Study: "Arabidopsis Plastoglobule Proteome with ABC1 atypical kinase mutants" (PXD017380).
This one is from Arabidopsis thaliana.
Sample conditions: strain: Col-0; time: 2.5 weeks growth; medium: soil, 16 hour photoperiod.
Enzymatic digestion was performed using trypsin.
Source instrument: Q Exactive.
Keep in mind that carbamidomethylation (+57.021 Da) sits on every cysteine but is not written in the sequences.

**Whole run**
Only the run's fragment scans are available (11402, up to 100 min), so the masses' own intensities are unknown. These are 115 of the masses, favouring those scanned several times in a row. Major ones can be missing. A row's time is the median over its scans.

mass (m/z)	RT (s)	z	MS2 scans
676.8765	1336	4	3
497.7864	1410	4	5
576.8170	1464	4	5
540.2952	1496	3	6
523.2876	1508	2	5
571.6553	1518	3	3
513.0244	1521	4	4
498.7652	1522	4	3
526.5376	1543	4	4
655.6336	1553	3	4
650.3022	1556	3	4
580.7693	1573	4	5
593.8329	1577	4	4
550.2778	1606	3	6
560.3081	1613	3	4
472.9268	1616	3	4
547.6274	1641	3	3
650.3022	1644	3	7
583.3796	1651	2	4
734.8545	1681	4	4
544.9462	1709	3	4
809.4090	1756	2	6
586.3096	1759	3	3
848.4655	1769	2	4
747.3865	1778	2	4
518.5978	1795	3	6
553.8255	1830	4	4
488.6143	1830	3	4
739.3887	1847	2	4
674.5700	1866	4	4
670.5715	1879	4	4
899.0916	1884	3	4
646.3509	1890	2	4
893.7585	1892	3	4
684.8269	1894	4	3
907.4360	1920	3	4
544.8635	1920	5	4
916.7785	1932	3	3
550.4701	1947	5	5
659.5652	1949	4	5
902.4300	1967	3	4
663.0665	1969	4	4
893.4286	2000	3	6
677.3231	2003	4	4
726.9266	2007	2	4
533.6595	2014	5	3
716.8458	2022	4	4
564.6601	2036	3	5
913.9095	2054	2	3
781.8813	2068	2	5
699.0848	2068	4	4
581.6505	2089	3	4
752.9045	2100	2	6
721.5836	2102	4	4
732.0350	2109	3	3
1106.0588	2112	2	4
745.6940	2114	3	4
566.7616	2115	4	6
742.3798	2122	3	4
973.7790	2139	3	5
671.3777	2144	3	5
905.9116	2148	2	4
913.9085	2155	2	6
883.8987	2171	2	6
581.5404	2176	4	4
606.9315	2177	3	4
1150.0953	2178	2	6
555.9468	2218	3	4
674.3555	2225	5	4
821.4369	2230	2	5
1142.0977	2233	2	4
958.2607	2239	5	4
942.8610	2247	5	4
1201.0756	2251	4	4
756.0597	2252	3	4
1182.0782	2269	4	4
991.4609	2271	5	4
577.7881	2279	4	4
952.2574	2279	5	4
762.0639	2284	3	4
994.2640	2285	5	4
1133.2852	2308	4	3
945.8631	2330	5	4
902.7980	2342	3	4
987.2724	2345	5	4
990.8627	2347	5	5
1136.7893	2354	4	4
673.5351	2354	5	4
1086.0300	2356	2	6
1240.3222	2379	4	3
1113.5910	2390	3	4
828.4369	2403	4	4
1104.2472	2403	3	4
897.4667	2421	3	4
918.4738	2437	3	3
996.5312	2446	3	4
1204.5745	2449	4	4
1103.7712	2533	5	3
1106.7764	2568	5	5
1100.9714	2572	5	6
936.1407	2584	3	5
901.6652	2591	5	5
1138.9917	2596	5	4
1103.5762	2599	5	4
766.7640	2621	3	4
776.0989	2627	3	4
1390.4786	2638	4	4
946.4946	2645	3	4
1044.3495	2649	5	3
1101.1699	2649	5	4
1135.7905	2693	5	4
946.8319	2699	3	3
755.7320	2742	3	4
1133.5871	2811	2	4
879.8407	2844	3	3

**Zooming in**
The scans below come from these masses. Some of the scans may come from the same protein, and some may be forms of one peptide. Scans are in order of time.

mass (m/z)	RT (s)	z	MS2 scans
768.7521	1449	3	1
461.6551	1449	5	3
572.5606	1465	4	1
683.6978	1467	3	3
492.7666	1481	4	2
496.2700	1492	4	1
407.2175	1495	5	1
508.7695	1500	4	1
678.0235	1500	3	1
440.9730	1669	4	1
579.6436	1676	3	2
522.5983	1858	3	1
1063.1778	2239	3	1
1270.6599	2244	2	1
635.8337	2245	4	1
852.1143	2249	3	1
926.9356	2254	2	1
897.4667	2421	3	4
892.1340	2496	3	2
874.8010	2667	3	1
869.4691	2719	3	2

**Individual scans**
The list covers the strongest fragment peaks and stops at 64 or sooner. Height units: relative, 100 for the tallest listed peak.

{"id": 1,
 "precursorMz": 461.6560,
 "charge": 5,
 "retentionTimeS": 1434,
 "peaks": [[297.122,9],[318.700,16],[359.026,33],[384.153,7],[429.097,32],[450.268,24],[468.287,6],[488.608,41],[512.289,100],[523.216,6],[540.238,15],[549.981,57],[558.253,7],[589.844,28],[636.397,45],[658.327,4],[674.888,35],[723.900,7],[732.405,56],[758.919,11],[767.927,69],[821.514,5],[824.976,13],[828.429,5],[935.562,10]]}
What it could be:
* EGQSVGVIADGIDKNGKPHKVR: 90%
Protein: Ferredoxin--NADP reductase, leaf isozyme 2, chloroplastic (LFNR2, Q8W493)
Assigned peaks:
b3-H2O: 297.122
y5++: 318.700
b4-H2O: 384.153
y12+++: 450.268
y8++: 468.287
y13+++: 488.608
y14+++: 512.289
b6-H2O: 540.238
y15+++: 549.981
b6: 558.253
y10++: 589.844
y5: 636.397
y12++: 674.888
y13-NH3++: 723.900
y13++: 732.405
y14-H2O++: 758.919
y14++: 767.927
y7: 821.514
y8: 935.562

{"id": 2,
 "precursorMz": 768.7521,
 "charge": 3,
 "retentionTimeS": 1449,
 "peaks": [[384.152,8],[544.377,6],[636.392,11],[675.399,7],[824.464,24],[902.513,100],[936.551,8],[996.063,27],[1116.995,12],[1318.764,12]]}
What it could be:
* EGQSVGVIADGIDKNGKPHKVR: 60%
Protein: Ferredoxin--NADP reductase, leaf isozyme 2, chloroplastic (LFNR2, Q8W493), if the peptide is right
Assigned peaks:
b4-H2O: 384.152
y5: 636.392
y15++: 824.464
y17++: 902.513

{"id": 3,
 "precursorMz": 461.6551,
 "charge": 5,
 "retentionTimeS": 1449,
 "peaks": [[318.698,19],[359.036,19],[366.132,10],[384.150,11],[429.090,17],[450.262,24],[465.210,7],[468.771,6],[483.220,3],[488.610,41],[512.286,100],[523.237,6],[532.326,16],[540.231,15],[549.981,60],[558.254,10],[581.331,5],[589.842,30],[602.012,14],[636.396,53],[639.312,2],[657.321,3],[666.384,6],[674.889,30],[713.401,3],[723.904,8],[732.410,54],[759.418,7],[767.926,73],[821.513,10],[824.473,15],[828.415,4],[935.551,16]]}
Same precursor as scan 1 and at about the same time. Shared peaks include scan 1's y10++, y12++, y12+++, y13++, y13+++, y14++, y14+++ and y15+++.
What it could be:
* EGQSVGVIADGIDKNGKPHKVR: 99%
Protein: Ferredoxin--NADP reductase, leaf isozyme 2, chloroplastic (LFNR2, Q8W493)
Assigned peaks:
y5++: 318.698
b4-H2O: 384.150
y12+++: 450.262
b5-H2O: 483.220
y13+++: 488.610
y14+++: 512.286
y9++: 532.326
y15+++: 549.981
b6: 558.254
y10-NH3++: 581.331
y10++: 589.842
y17+++: 602.012
y5: 636.396
b7-H2O: 639.312
b7: 657.321
y12-NH3++: 666.384
y12++: 674.889
y13-NH3++: 723.904
y13++: 732.410
y14-NH3++: 759.418
y14++: 767.926
y7: 821.513
y15++: 824.473
y8: 935.551

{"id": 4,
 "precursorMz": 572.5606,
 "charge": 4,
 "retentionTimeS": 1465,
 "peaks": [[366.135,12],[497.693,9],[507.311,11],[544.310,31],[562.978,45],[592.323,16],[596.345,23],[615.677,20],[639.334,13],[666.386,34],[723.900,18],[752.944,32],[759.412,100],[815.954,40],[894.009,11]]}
What it could be:
* EGQSVGVIADGIDKN[Ammonia-loss]GKPHKVR: 30%
Protein: Ferredoxin--NADP reductase, leaf isozyme 2, chloroplastic (LFNR2, Q8W493), if the peptide is right
Assigned peaks:
y15+++: 544.310
y17+++: 596.345
y12++: 666.386
y13++: 723.900
y14++: 759.412
y15++: 815.954
y17++: 894.009

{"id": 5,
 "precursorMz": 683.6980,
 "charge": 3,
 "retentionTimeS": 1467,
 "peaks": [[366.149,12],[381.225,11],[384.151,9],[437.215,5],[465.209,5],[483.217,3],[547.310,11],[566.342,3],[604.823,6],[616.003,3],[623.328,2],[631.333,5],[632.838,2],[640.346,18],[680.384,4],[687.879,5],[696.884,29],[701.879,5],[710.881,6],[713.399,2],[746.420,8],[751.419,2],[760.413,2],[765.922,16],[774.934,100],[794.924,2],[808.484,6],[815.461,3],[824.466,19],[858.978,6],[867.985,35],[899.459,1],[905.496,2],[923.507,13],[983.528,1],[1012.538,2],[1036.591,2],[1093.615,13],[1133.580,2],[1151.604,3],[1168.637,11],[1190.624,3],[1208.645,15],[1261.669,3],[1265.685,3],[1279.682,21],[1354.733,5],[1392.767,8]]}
Compared with scan 3, this peptide measures about 255.17 Da lighter. Shifted by that mass, divided by the ion's charge: scan 3's y5 to 381.225 (y3 here), y7 to 566.342 (y5 here), y8 to 680.384 (y6 here), y12++ to 547.310 (y10++ here), y13++ to 604.823 (y11++ here).
What it could be:
* EGQSVGVIADGIDKNGKPHK: 99%
Protein: Ferredoxin--NADP reductase, leaf isozyme 2, chloroplastic (LFNR2, Q8W493)
Assigned peaks:
y3: 381.225
b4-H2O: 384.151
b5-H2O: 483.217
y10++: 547.310
y5: 566.342
y11++: 604.823
y12-H2O++: 631.333
y12++: 640.346
y6: 680.384
y13-H2O++: 687.879
y13++: 696.884
y14++: 746.420
y15-H2O++: 765.922
y15++: 774.934
y7: 808.484
y16-H2O++: 815.461
y16++: 824.466
y17-H2O++: 858.978
y17++: 867.985
y8-H2O: 905.496
y8: 923.507
y9: 1036.591
y10: 1093.615
y11-H2O: 1190.624
y11: 1208.645
y12-H2O: 1261.669
y12: 1279.682
y13: 1392.767

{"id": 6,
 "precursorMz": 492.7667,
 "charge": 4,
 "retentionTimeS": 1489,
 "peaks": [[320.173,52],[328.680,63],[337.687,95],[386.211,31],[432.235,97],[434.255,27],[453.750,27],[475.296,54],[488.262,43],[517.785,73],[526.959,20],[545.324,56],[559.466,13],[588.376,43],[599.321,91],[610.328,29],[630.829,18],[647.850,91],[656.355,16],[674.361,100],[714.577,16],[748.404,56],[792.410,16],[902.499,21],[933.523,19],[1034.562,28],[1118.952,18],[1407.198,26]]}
What it could be:
* YRPKEPYTGKCLLNTK: 99%
Protein: Ferredoxin--NADP reductase, leaf isozyme 2, chloroplastic (LFNR2, Q8W493)
Assigned peaks:
b2: 320.173
b5-H2O++: 328.680
b5++: 337.687
b6++: 386.211
y11+++: 432.235
y4: 475.296
precursor-H2O++++: 488.262
y9++: 517.785
b4: 545.324
y5: 588.376
y10++: 599.321
y11++: 647.850
b5-H2O: 656.355
b5: 674.361
y6: 748.404
y8: 933.523
y9: 1034.562

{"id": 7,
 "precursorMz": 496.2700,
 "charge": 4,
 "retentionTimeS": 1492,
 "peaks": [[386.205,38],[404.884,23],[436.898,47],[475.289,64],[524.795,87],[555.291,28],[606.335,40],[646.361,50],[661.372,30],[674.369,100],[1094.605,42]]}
What it could be:
* YRPKEPYTGK[Methyl]CLLNTK: 35%
Protein: Ferredoxin--NADP reductase, leaf isozyme 2, chloroplastic (LFNR2, Q8W493), if the peptide is right
Assigned peaks:
b6++: 386.205
y11+++: 436.898
y4: 475.289
y9++: 524.795
y10++: 606.335
b5: 674.369

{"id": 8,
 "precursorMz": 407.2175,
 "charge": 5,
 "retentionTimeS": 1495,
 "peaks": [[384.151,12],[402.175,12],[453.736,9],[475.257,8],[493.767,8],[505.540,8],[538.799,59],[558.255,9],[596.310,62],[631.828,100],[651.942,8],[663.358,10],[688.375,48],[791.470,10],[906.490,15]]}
What it could be:
* EGQSVGVIADGIDKN[Ammonia-loss]GKPHK: 35%
Protein: Ferredoxin--NADP reductase, leaf isozyme 2, chloroplastic (LFNR2, Q8W493), if the peptide is right
Assigned peaks:
b4-H2O: 384.151
y8++: 453.736
y10++: 538.799
b6: 558.255
y11++: 596.310
y12++: 631.828
y6: 663.358
y13++: 688.375
y8: 906.490

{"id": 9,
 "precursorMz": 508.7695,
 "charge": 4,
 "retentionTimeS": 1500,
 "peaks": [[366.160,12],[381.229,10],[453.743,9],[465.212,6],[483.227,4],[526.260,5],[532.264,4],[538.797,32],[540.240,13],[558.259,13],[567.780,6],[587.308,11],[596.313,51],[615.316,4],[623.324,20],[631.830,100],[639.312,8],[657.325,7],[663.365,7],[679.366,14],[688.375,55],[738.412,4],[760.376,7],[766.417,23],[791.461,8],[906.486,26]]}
Relative to scan 5, the neutral mass is about 17.02 Da lighter. Shared peaks include that scan's y3. Moved by the same mass, divided by the ion's charge: that scan's y6 to 663.365, y7 to 791.461, y8 to 906.486, y10++ to 538.797, y11++ to 596.313.
What it could be:
* EGQSVGVIADGIDKN[Ammonia-loss]GKPHK: 70%
Protein: Ferredoxin--NADP reductase, leaf isozyme 2, chloroplastic (LFNR2, Q8W493), if the peptide is right
Assigned peaks:
y3: 381.229
y8++: 453.743
b5-H2O: 483.227
y10++: 538.797
b6-H2O: 540.240
b6: 558.259
y11-H2O++: 587.308
y11++: 596.313
y12-NH3++: 623.324
y12++: 631.830
b7-H2O: 639.312
b7: 657.325
y6: 663.365
y13-H2O++: 679.366
y13++: 688.375
y15++: 766.417
y7: 791.461
y8: 906.486

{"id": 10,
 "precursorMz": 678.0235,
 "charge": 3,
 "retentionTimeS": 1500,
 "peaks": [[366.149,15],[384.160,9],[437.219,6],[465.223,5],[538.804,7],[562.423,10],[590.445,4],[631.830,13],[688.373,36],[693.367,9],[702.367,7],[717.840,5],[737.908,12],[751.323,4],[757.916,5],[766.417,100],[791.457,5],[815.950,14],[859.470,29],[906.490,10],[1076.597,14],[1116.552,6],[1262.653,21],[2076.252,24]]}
What it could be:
* EGQSVGVIADGIDKN[Ammonia-loss]GKPHK: 35%
Protein: Ferredoxin--NADP reductase, leaf isozyme 2, chloroplastic (LFNR2, Q8W493), if the peptide is right
Assigned peaks:
y10++: 538.804
y12++: 631.830
y13++: 688.373
y14++: 737.908
y15-NH3++: 757.916
y15++: 766.417
y7: 791.457
y16++: 815.950
y17++: 859.470
y8: 906.490
y10: 1076.597
y12: 1262.653

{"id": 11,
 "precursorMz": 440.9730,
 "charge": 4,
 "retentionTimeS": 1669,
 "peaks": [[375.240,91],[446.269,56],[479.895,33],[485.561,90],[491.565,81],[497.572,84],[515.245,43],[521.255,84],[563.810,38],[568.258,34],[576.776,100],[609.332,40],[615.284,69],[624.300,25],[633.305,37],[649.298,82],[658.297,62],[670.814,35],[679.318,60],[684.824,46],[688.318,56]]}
What it could be:
* AKAPENFRVDYAISR with an aluminium ion in place of three protons (+23.958 Da); the site is not settled: 40%
Protein: Ferredoxin--NADP reductase, leaf isozyme 2, chloroplastic (LFNR2, Q8W493), if the peptide is right
Assigned peaks:
y3: 375.240
y4: 446.269
y12+++: 497.572
y13+++: 521.255
y9++: 563.810
b10-NH3++: 568.258
b10++: 576.776
y5: 609.332
b11-H2O++: 649.298
b11++: 658.297
b12-H2O++: 684.824
y11-H2O++: 688.318

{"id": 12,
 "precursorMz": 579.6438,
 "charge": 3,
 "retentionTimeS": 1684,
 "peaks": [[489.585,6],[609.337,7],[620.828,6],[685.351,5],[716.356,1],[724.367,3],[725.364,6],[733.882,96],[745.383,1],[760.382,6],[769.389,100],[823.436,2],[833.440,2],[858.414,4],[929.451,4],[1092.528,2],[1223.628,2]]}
What it could be:
* AKAPENFRVDYAISR: 99%
Protein: Ferredoxin--NADP reductase, leaf isozyme 2, chloroplastic (LFNR2, Q8W493)
Assigned peaks:
y12+++: 489.585
y5: 609.337
y10++: 620.828
y11++: 685.351
y6: 724.367
y12-NH3++: 725.364
y12++: 733.882
y13-H2O++: 760.382
y13++: 769.389
y7: 823.436
y14++: 833.440
y10-NH3: 1223.628

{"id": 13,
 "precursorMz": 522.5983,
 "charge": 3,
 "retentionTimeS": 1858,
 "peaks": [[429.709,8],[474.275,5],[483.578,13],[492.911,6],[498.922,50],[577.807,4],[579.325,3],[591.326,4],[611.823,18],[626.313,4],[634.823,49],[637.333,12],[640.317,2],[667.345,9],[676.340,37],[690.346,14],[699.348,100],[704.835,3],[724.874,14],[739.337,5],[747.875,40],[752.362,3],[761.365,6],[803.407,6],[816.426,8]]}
What it could be:
* APENFRVDYAIS[Formyl]R: 85%
Protein: Ferredoxin--NADP reductase, leaf isozyme 2, chloroplastic (LFNR2, Q8W493)
Assigned peaks:
y4: 474.275
y12+++: 498.922
y9++: 577.807
y10-NH3++: 626.313
y10++: 634.823
y5: 637.333
y11-H2O++: 690.346
y11++: 699.348
y12++: 747.875
y6: 752.362

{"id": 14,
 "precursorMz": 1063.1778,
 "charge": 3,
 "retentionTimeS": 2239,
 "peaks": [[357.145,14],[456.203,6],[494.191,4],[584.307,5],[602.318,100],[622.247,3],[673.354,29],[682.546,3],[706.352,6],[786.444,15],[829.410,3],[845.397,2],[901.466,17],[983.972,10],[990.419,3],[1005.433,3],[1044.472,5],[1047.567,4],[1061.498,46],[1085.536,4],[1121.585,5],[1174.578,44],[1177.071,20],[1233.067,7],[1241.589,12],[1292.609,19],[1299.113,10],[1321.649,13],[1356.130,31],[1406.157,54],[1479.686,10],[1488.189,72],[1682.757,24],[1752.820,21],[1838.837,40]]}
What it could be:
* LVYTNDQ[Deamidated]GETVKGVCSNFLCDLAPGSDVK: 65%
* LVYTNDQGETVKGVCSNFLCDLAPGSDVK with an M+1 precursor: 30%
Protein: Ferredoxin--NADP reductase, leaf isozyme 2, chloroplastic (LFNR2, Q8W493)
Assigned peaks (best match):
internal YTND: 494.191
y6-H2O: 584.307
y6: 602.318
y7: 673.354
b6: 706.352
y8: 786.444
y9: 901.466
y18++: 983.972
y10-NH3: 1044.472
y10: 1061.498
y11: 1174.578
y22++: 1177.071
y23-NH3++: 1233.067
y23++: 1241.589
y24++: 1299.113
y12: 1321.649
y25++: 1356.130
y27-NH3++: 1479.686
y27++: 1488.189
y15: 1682.757
b16: 1752.820
y17: 1838.837

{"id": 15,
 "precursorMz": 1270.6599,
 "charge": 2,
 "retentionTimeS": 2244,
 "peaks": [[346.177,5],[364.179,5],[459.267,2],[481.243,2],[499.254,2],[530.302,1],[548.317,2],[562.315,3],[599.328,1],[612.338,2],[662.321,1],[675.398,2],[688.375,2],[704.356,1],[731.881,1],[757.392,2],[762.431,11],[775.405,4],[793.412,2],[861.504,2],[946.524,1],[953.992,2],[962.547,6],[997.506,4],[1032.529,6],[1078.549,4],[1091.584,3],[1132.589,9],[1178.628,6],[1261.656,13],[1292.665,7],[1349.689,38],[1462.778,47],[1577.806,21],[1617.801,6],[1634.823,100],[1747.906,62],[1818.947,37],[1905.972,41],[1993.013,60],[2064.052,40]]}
What it could be:
* LYSIASSALGDLGNSETVSLCVKR: 99%
Protein: Ferredoxin--NADP reductase, leaf isozyme 2, chloroplastic (LFNR2, Q8W493)
Assigned peaks:
b3-H2O: 346.177
b4-H2O: 459.267
b5-H2O: 530.302
b5: 548.317
y4: 562.315
y5: 675.398
b7-H2O: 704.356
y13++: 731.881
y6: 762.431
b8-H2O: 775.405
b8: 793.412
y7: 861.504
y8: 962.547
y20++: 1032.529
b11: 1078.549
y9: 1091.584
y22++: 1132.589
y10: 1178.628
precursor-H2O++: 1261.656
y11: 1292.665
y12: 1349.689
y13: 1462.778
y14: 1577.806
y15-NH3: 1617.801
y15: 1634.823
y16: 1747.906
y17: 1818.947
y18: 1905.972
y19: 1993.013
y20: 2064.052

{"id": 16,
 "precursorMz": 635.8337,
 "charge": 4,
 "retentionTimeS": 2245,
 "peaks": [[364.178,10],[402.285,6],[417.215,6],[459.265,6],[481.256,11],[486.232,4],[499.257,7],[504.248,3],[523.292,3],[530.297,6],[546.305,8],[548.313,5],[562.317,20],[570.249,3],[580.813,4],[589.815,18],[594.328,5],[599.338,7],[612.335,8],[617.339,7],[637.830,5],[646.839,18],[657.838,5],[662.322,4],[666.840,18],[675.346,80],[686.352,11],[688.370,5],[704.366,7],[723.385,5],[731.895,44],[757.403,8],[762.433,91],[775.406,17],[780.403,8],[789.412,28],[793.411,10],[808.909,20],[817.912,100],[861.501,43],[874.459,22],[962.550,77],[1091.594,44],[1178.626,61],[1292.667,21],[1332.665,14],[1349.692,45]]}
Same neutral mass as scan 15, at another charge and at about the same time. Recurring here: that scan's y6, y7, y8, y9, y10, y11, y12 and y13++.
What it could be:
* LYSIASSALGDLGNSETVSLCVKR: 99%
Protein: Ferredoxin--NADP reductase, leaf isozyme 2, chloroplastic (LFNR2, Q8W493)
Assigned peaks:
y3: 402.285
b4-H2O: 459.265
b5-H2O: 530.297
y9++: 546.305
b5: 548.313
y4: 562.317
y10-H2O++: 580.813
y10++: 589.815
b6-H2O: 617.339
y11-H2O++: 637.830
y11++: 646.839
y12-NH3++: 666.840
y12++: 675.346
b7-H2O: 704.366
y13-NH3++: 723.385
y13++: 731.895
y6: 762.433
b8-H2O: 775.406
y14-H2O++: 780.403
y14++: 789.412
b8: 793.411
y15-H2O++: 808.909
y15++: 817.912
y7: 861.501
y16++: 874.459
y8: 962.550
y9: 1091.594
y10: 1178.626
y11: 1292.667
y12-NH3: 1332.665
y12: 1349.692

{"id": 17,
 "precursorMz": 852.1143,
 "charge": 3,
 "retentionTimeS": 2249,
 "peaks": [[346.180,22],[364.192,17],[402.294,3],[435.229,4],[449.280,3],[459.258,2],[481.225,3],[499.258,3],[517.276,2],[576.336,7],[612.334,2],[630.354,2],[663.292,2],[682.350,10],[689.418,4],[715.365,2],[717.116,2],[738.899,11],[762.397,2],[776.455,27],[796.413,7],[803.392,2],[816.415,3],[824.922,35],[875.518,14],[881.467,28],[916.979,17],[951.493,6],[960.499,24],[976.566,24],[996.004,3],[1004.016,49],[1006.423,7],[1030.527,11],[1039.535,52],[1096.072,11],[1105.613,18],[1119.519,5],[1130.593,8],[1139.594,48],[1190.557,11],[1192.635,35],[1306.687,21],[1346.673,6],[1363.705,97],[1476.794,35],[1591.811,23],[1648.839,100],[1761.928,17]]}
Compared with scan 16, the neutral mass is about 14.02 Da heavier. Moved by the same mass: scan 16's y4 to 576.336, y6 to 776.455, y7 to 875.518, y8 to 976.566, y9 to 1105.613.
What it could be:
* LYSIASSALGDLGNSETVSLCVK[Methyl]R: 80%
* LYSIASSALGDLGNSETVSLCVKR[Methyl]: 5%
Protein: Ferredoxin--NADP reductase, leaf isozyme 2, chloroplastic (LFNR2, Q8W493)
Assigned peaks (best match):
b3-H2O: 346.180
b3: 364.192
internal YSIA: 435.229
b4-H2O: 459.258
y4: 576.336
y12++: 682.350
y5: 689.418
y13++: 738.899
y6: 776.455
y14++: 796.413
y15-NH3++: 816.415
y15++: 824.922
y7: 875.518
y16++: 881.467
y17++: 916.979
y18-H2O++: 951.493
y18++: 960.499
y8: 976.566
y19++: 1004.016
y20-H2O++: 1030.527
y20++: 1039.535
y21++: 1096.072
y9: 1105.613
y22-H2O++: 1130.593
y22++: 1139.594
y10: 1192.635
y11: 1306.687
y12-NH3: 1346.673
y12: 1363.705
y13: 1476.794
y14: 1591.811
y15: 1648.839
y16: 1761.928

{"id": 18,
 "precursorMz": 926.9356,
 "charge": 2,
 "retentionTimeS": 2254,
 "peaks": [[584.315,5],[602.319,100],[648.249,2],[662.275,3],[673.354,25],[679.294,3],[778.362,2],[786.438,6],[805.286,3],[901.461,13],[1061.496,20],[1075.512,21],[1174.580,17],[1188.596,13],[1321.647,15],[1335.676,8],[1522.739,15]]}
What it could be: unidentified

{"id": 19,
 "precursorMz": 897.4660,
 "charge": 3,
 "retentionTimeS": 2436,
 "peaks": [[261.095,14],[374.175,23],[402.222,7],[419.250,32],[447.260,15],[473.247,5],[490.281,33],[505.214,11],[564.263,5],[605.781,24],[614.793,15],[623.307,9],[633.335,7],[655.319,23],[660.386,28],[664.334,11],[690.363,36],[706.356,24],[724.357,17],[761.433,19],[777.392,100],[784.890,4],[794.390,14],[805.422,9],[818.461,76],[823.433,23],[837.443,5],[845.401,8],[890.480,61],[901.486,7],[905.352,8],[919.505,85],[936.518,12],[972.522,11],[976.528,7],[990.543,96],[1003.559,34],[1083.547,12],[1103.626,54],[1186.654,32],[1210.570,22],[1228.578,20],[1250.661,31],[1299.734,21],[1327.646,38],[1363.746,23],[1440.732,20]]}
What it could be:
* EMLMPKDPNATVIM[Oxidation]LATGTGIAPFR: 99%
Protein: Ferredoxin--NADP reductase, leaf isozyme 2, chloroplastic (LFNR2, Q8W493)
Assigned peaks:
b2: 261.095
b3: 374.175
y3-NH3: 402.222
y4-NH3: 473.247
y4: 490.281
b4: 505.214
b10++: 564.263
b11-H2O++: 605.781
b11++: 614.793
b12-H2O++: 655.319
y6: 660.386
b12++: 664.334
y7: 761.433
b14++: 794.390
y8: 818.461
b7: 845.401
y9-H2O: 901.486
y9: 919.505
y10-H2O: 972.522
y10: 990.543
y11: 1103.626
b11-H2O: 1210.570
b11: 1228.578
y12: 1250.661
b12: 1327.646
y13: 1363.746
b13: 1440.732

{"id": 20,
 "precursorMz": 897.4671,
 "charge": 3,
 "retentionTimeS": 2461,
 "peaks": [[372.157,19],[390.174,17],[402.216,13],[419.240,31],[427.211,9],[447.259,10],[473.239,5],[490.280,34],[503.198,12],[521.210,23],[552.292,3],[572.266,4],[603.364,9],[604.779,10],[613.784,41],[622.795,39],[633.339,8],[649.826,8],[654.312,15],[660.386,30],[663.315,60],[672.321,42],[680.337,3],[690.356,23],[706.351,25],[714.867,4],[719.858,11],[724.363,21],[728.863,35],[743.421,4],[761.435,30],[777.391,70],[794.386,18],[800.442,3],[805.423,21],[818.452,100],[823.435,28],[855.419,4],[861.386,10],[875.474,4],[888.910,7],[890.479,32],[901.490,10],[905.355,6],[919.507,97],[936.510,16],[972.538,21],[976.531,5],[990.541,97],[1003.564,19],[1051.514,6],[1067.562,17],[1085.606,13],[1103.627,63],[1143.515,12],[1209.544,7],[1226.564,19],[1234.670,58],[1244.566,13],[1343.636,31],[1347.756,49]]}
The same precursor as scan 19 and at about the same time. A modification may sit on another residue here, which would move the fragments between the two sites. Recurring here: that scan's b14++, y4, y6, y7, y8, y9, y10 and y11.
What it could be:
* EM[Oxidation]LMPKDPNATVIMLATGTGIAPFR: 85%
* EMLM[Oxidation]PKDPNATVIMLATGTGIAPFR: 15%
Protein: Ferredoxin--NADP reductase, leaf isozyme 2, chloroplastic (LFNR2, Q8W493)
Assigned peaks (best match):
b3-H2O: 372.157
b3: 390.174
y3-NH3: 402.216
y3: 419.240
y4: 490.280
b4-H2O: 503.198
b4: 521.210
b10++: 572.266
y5: 603.364
b11-H2O++: 613.784
b11++: 622.795
y6: 660.386
b12-H2O++: 663.315
b12++: 672.321
b13-H2O++: 719.858
b13++: 728.863
y7-H2O: 743.421
y7: 761.435
b14++: 794.386
y8-H2O: 800.442
y8: 818.452
b7: 861.386
y9-H2O: 901.490
y9: 919.507
y10-H2O: 972.538
y10: 990.541
y21++: 1085.606
y11: 1103.627
b10: 1143.515
b11-H2O: 1226.564
y12: 1234.670
b11: 1244.566
b12: 1343.636
y13: 1347.756

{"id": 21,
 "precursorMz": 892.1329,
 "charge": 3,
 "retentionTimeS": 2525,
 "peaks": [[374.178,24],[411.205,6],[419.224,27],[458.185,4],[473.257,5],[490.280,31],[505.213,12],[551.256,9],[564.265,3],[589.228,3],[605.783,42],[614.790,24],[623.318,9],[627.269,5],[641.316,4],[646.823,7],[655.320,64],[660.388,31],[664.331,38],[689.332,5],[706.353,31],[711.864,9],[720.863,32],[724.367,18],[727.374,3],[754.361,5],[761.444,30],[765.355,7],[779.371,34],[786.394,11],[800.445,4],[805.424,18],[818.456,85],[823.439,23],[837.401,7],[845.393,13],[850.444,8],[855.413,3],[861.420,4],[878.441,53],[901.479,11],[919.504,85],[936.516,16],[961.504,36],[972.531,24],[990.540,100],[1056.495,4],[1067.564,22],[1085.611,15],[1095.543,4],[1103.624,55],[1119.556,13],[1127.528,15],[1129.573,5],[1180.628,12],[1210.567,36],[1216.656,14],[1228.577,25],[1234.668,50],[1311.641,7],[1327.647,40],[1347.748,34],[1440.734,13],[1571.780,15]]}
Against scan 19, the neutral mass is about 16.00 Da lighter. The peaks in common include scan 19's b13, y4, y6, y7, y8, y9, y10 and y11. Moved by the same mass, divided by the ion's charge: scan 19's b14++ to 786.394, y12 to 1234.668, y13 to 1347.748.
What it could be:
* EMLMPKDPNATVIMLATGTGIAPFR: 98%
Protein: Ferredoxin--NADP reductase, leaf isozyme 2, chloroplastic (LFNR2, Q8W493)
Assigned peaks:
b3: 374.178
y4-NH3: 473.257
y4: 490.280
b4: 505.213
b10++: 564.265
b11-H2O++: 605.783
b11++: 614.790
internal PKDPNA: 623.318
b12-H2O++: 655.320
y6: 660.388
b12++: 664.331
b13-H2O++: 711.864
b13++: 720.863
y7: 761.444
b14++: 786.394
y8-H2O: 800.445
y8: 818.456
b7: 845.393
b16++: 878.441
y9: 919.504
y10-H2O: 972.531
y10: 990.540
b9: 1056.495
y11-H2O: 1085.611
y11: 1103.624
b10: 1127.528
b11-H2O: 1210.567
y12-H2O: 1216.656
b11: 1228.577
y12: 1234.668
b12: 1327.647
y13: 1347.748
b13: 1440.734
b14: 1571.780

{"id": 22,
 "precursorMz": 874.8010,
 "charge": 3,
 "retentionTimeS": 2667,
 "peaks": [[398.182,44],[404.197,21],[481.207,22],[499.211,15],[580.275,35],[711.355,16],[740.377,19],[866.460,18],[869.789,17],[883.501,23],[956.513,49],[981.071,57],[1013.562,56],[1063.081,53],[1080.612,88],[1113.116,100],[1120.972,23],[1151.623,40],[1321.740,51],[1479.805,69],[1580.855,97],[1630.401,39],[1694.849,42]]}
What it could be:
* DPNATVIM[Oxidation]LATGTGIAPFRSFLWK: 90%
Protein: Ferredoxin--NADP reductase, leaf isozyme 2, chloroplastic (LFNR2, Q8W493)
Assigned peaks:
b5-H2O: 481.207
b5: 499.211
b6-H2O: 580.275
b7: 711.355
y17++: 956.513
y8: 1080.612
y20++: 1113.116
y9: 1151.623
y11: 1321.740
y13: 1479.805
y14: 1580.855

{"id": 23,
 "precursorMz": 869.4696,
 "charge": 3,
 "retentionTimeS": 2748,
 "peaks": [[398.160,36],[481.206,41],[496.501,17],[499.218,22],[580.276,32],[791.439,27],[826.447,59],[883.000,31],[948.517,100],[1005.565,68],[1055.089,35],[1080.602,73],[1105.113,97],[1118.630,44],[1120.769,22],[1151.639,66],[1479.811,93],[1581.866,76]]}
Compared with scan 22, this peptide measures about 15.99 Da lighter. Shared peaks include scan 22's b5, y8, y9 and y13. Shifted by that mass, divided by the ion's charge: that scan's y17++ to 948.517, y20++ to 1105.113.
What it could be:
* DPNATVIMLATGTGIAPFRSFLWK: 90%
Protein: Ferredoxin--NADP reductase, leaf isozyme 2, chloroplastic (LFNR2, Q8W493)
Assigned peaks:
b5-H2O: 481.206
b5: 499.218
b6-H2O: 580.276
y15++: 826.447
y16++: 883.000
y17++: 948.517
y8: 1080.602
y20++: 1105.113
y9: 1151.639
y13: 1479.811

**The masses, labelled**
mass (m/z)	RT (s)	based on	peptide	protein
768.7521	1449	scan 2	EGQSVGVIADGIDKNGKPHKVR (uncertain)	LFNR2, if the peptide is right
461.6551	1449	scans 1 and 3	EGQSVGVIADGIDKNGKPHKVR	LFNR2
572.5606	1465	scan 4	EGQSVGVIADGIDKN[Ammonia-loss]GKPHKVR (only a guess)	LFNR2, if the peptide is right
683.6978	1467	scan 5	EGQSVGVIADGIDKNGKPHK	LFNR2
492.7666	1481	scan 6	YRPKEPYTGKCLLNTK	LFNR2
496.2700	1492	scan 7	YRPKEPYTGK[Methyl]CLLNTK (only a guess)	LFNR2, if the peptide is right
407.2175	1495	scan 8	EGQSVGVIADGIDKN[Ammonia-loss]GKPHK (only a guess)	LFNR2, if the peptide is right
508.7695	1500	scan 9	EGQSVGVIADGIDKN[Ammonia-loss]GKPHK (uncertain)	LFNR2, if the peptide is right
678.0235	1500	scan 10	EGQSVGVIADGIDKN[Ammonia-loss]GKPHK (only a guess)	LFNR2, if the peptide is right
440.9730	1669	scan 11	AKAPENFRVDYAISR and an aluminium ion in place of three protons (+23.958 Da), position not fixed by the fragments (only a guess)	LFNR2, if the peptide is right
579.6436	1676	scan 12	AKAPENFRVDYAISR	LFNR2
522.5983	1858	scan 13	APENFRVDYAIS[Formyl]R	LFNR2
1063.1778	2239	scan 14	LVYTNDQ[Deamidated]GETVKGVCSNFLCDLAPGSDVK (uncertain)	LFNR2
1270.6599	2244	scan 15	LYSIASSALGDLGNSETVSLCVKR	LFNR2
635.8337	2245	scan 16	LYSIASSALGDLGNSETVSLCVKR	LFNR2
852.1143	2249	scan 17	LYSIASSALGDLGNSETVSLCVK[Methyl]R (site uncertain)	LFNR2
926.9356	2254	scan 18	unknown	-
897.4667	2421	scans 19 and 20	EMLMPKDPNATVIM[Oxidation]LATGTGIAPFR	LFNR2
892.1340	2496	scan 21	EMLMPKDPNATVIMLATGTGIAPFR	LFNR2
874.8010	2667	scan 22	DPNATVIM[Oxidation]LATGTGIAPFRSFLWK	LFNR2
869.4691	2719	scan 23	DPNATVIMLATGTGIAPFRSFLWK	LFNR2

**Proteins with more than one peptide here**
- Scans 1, 3, 5, 6, 12, 13, 14, 15, 16, 17, 19, 20, 21, 22 and 23: 9 peptides of Ferredoxin--NADP reductase, leaf isozyme 2, chloroplastic (LFNR2, Q8W493). These scans cover residues 87-102, 127-201, 209-238 and 276-290 of its 369 residues. Scans 2, 4, 7, 8, 9, 10 and 11 may belong here too.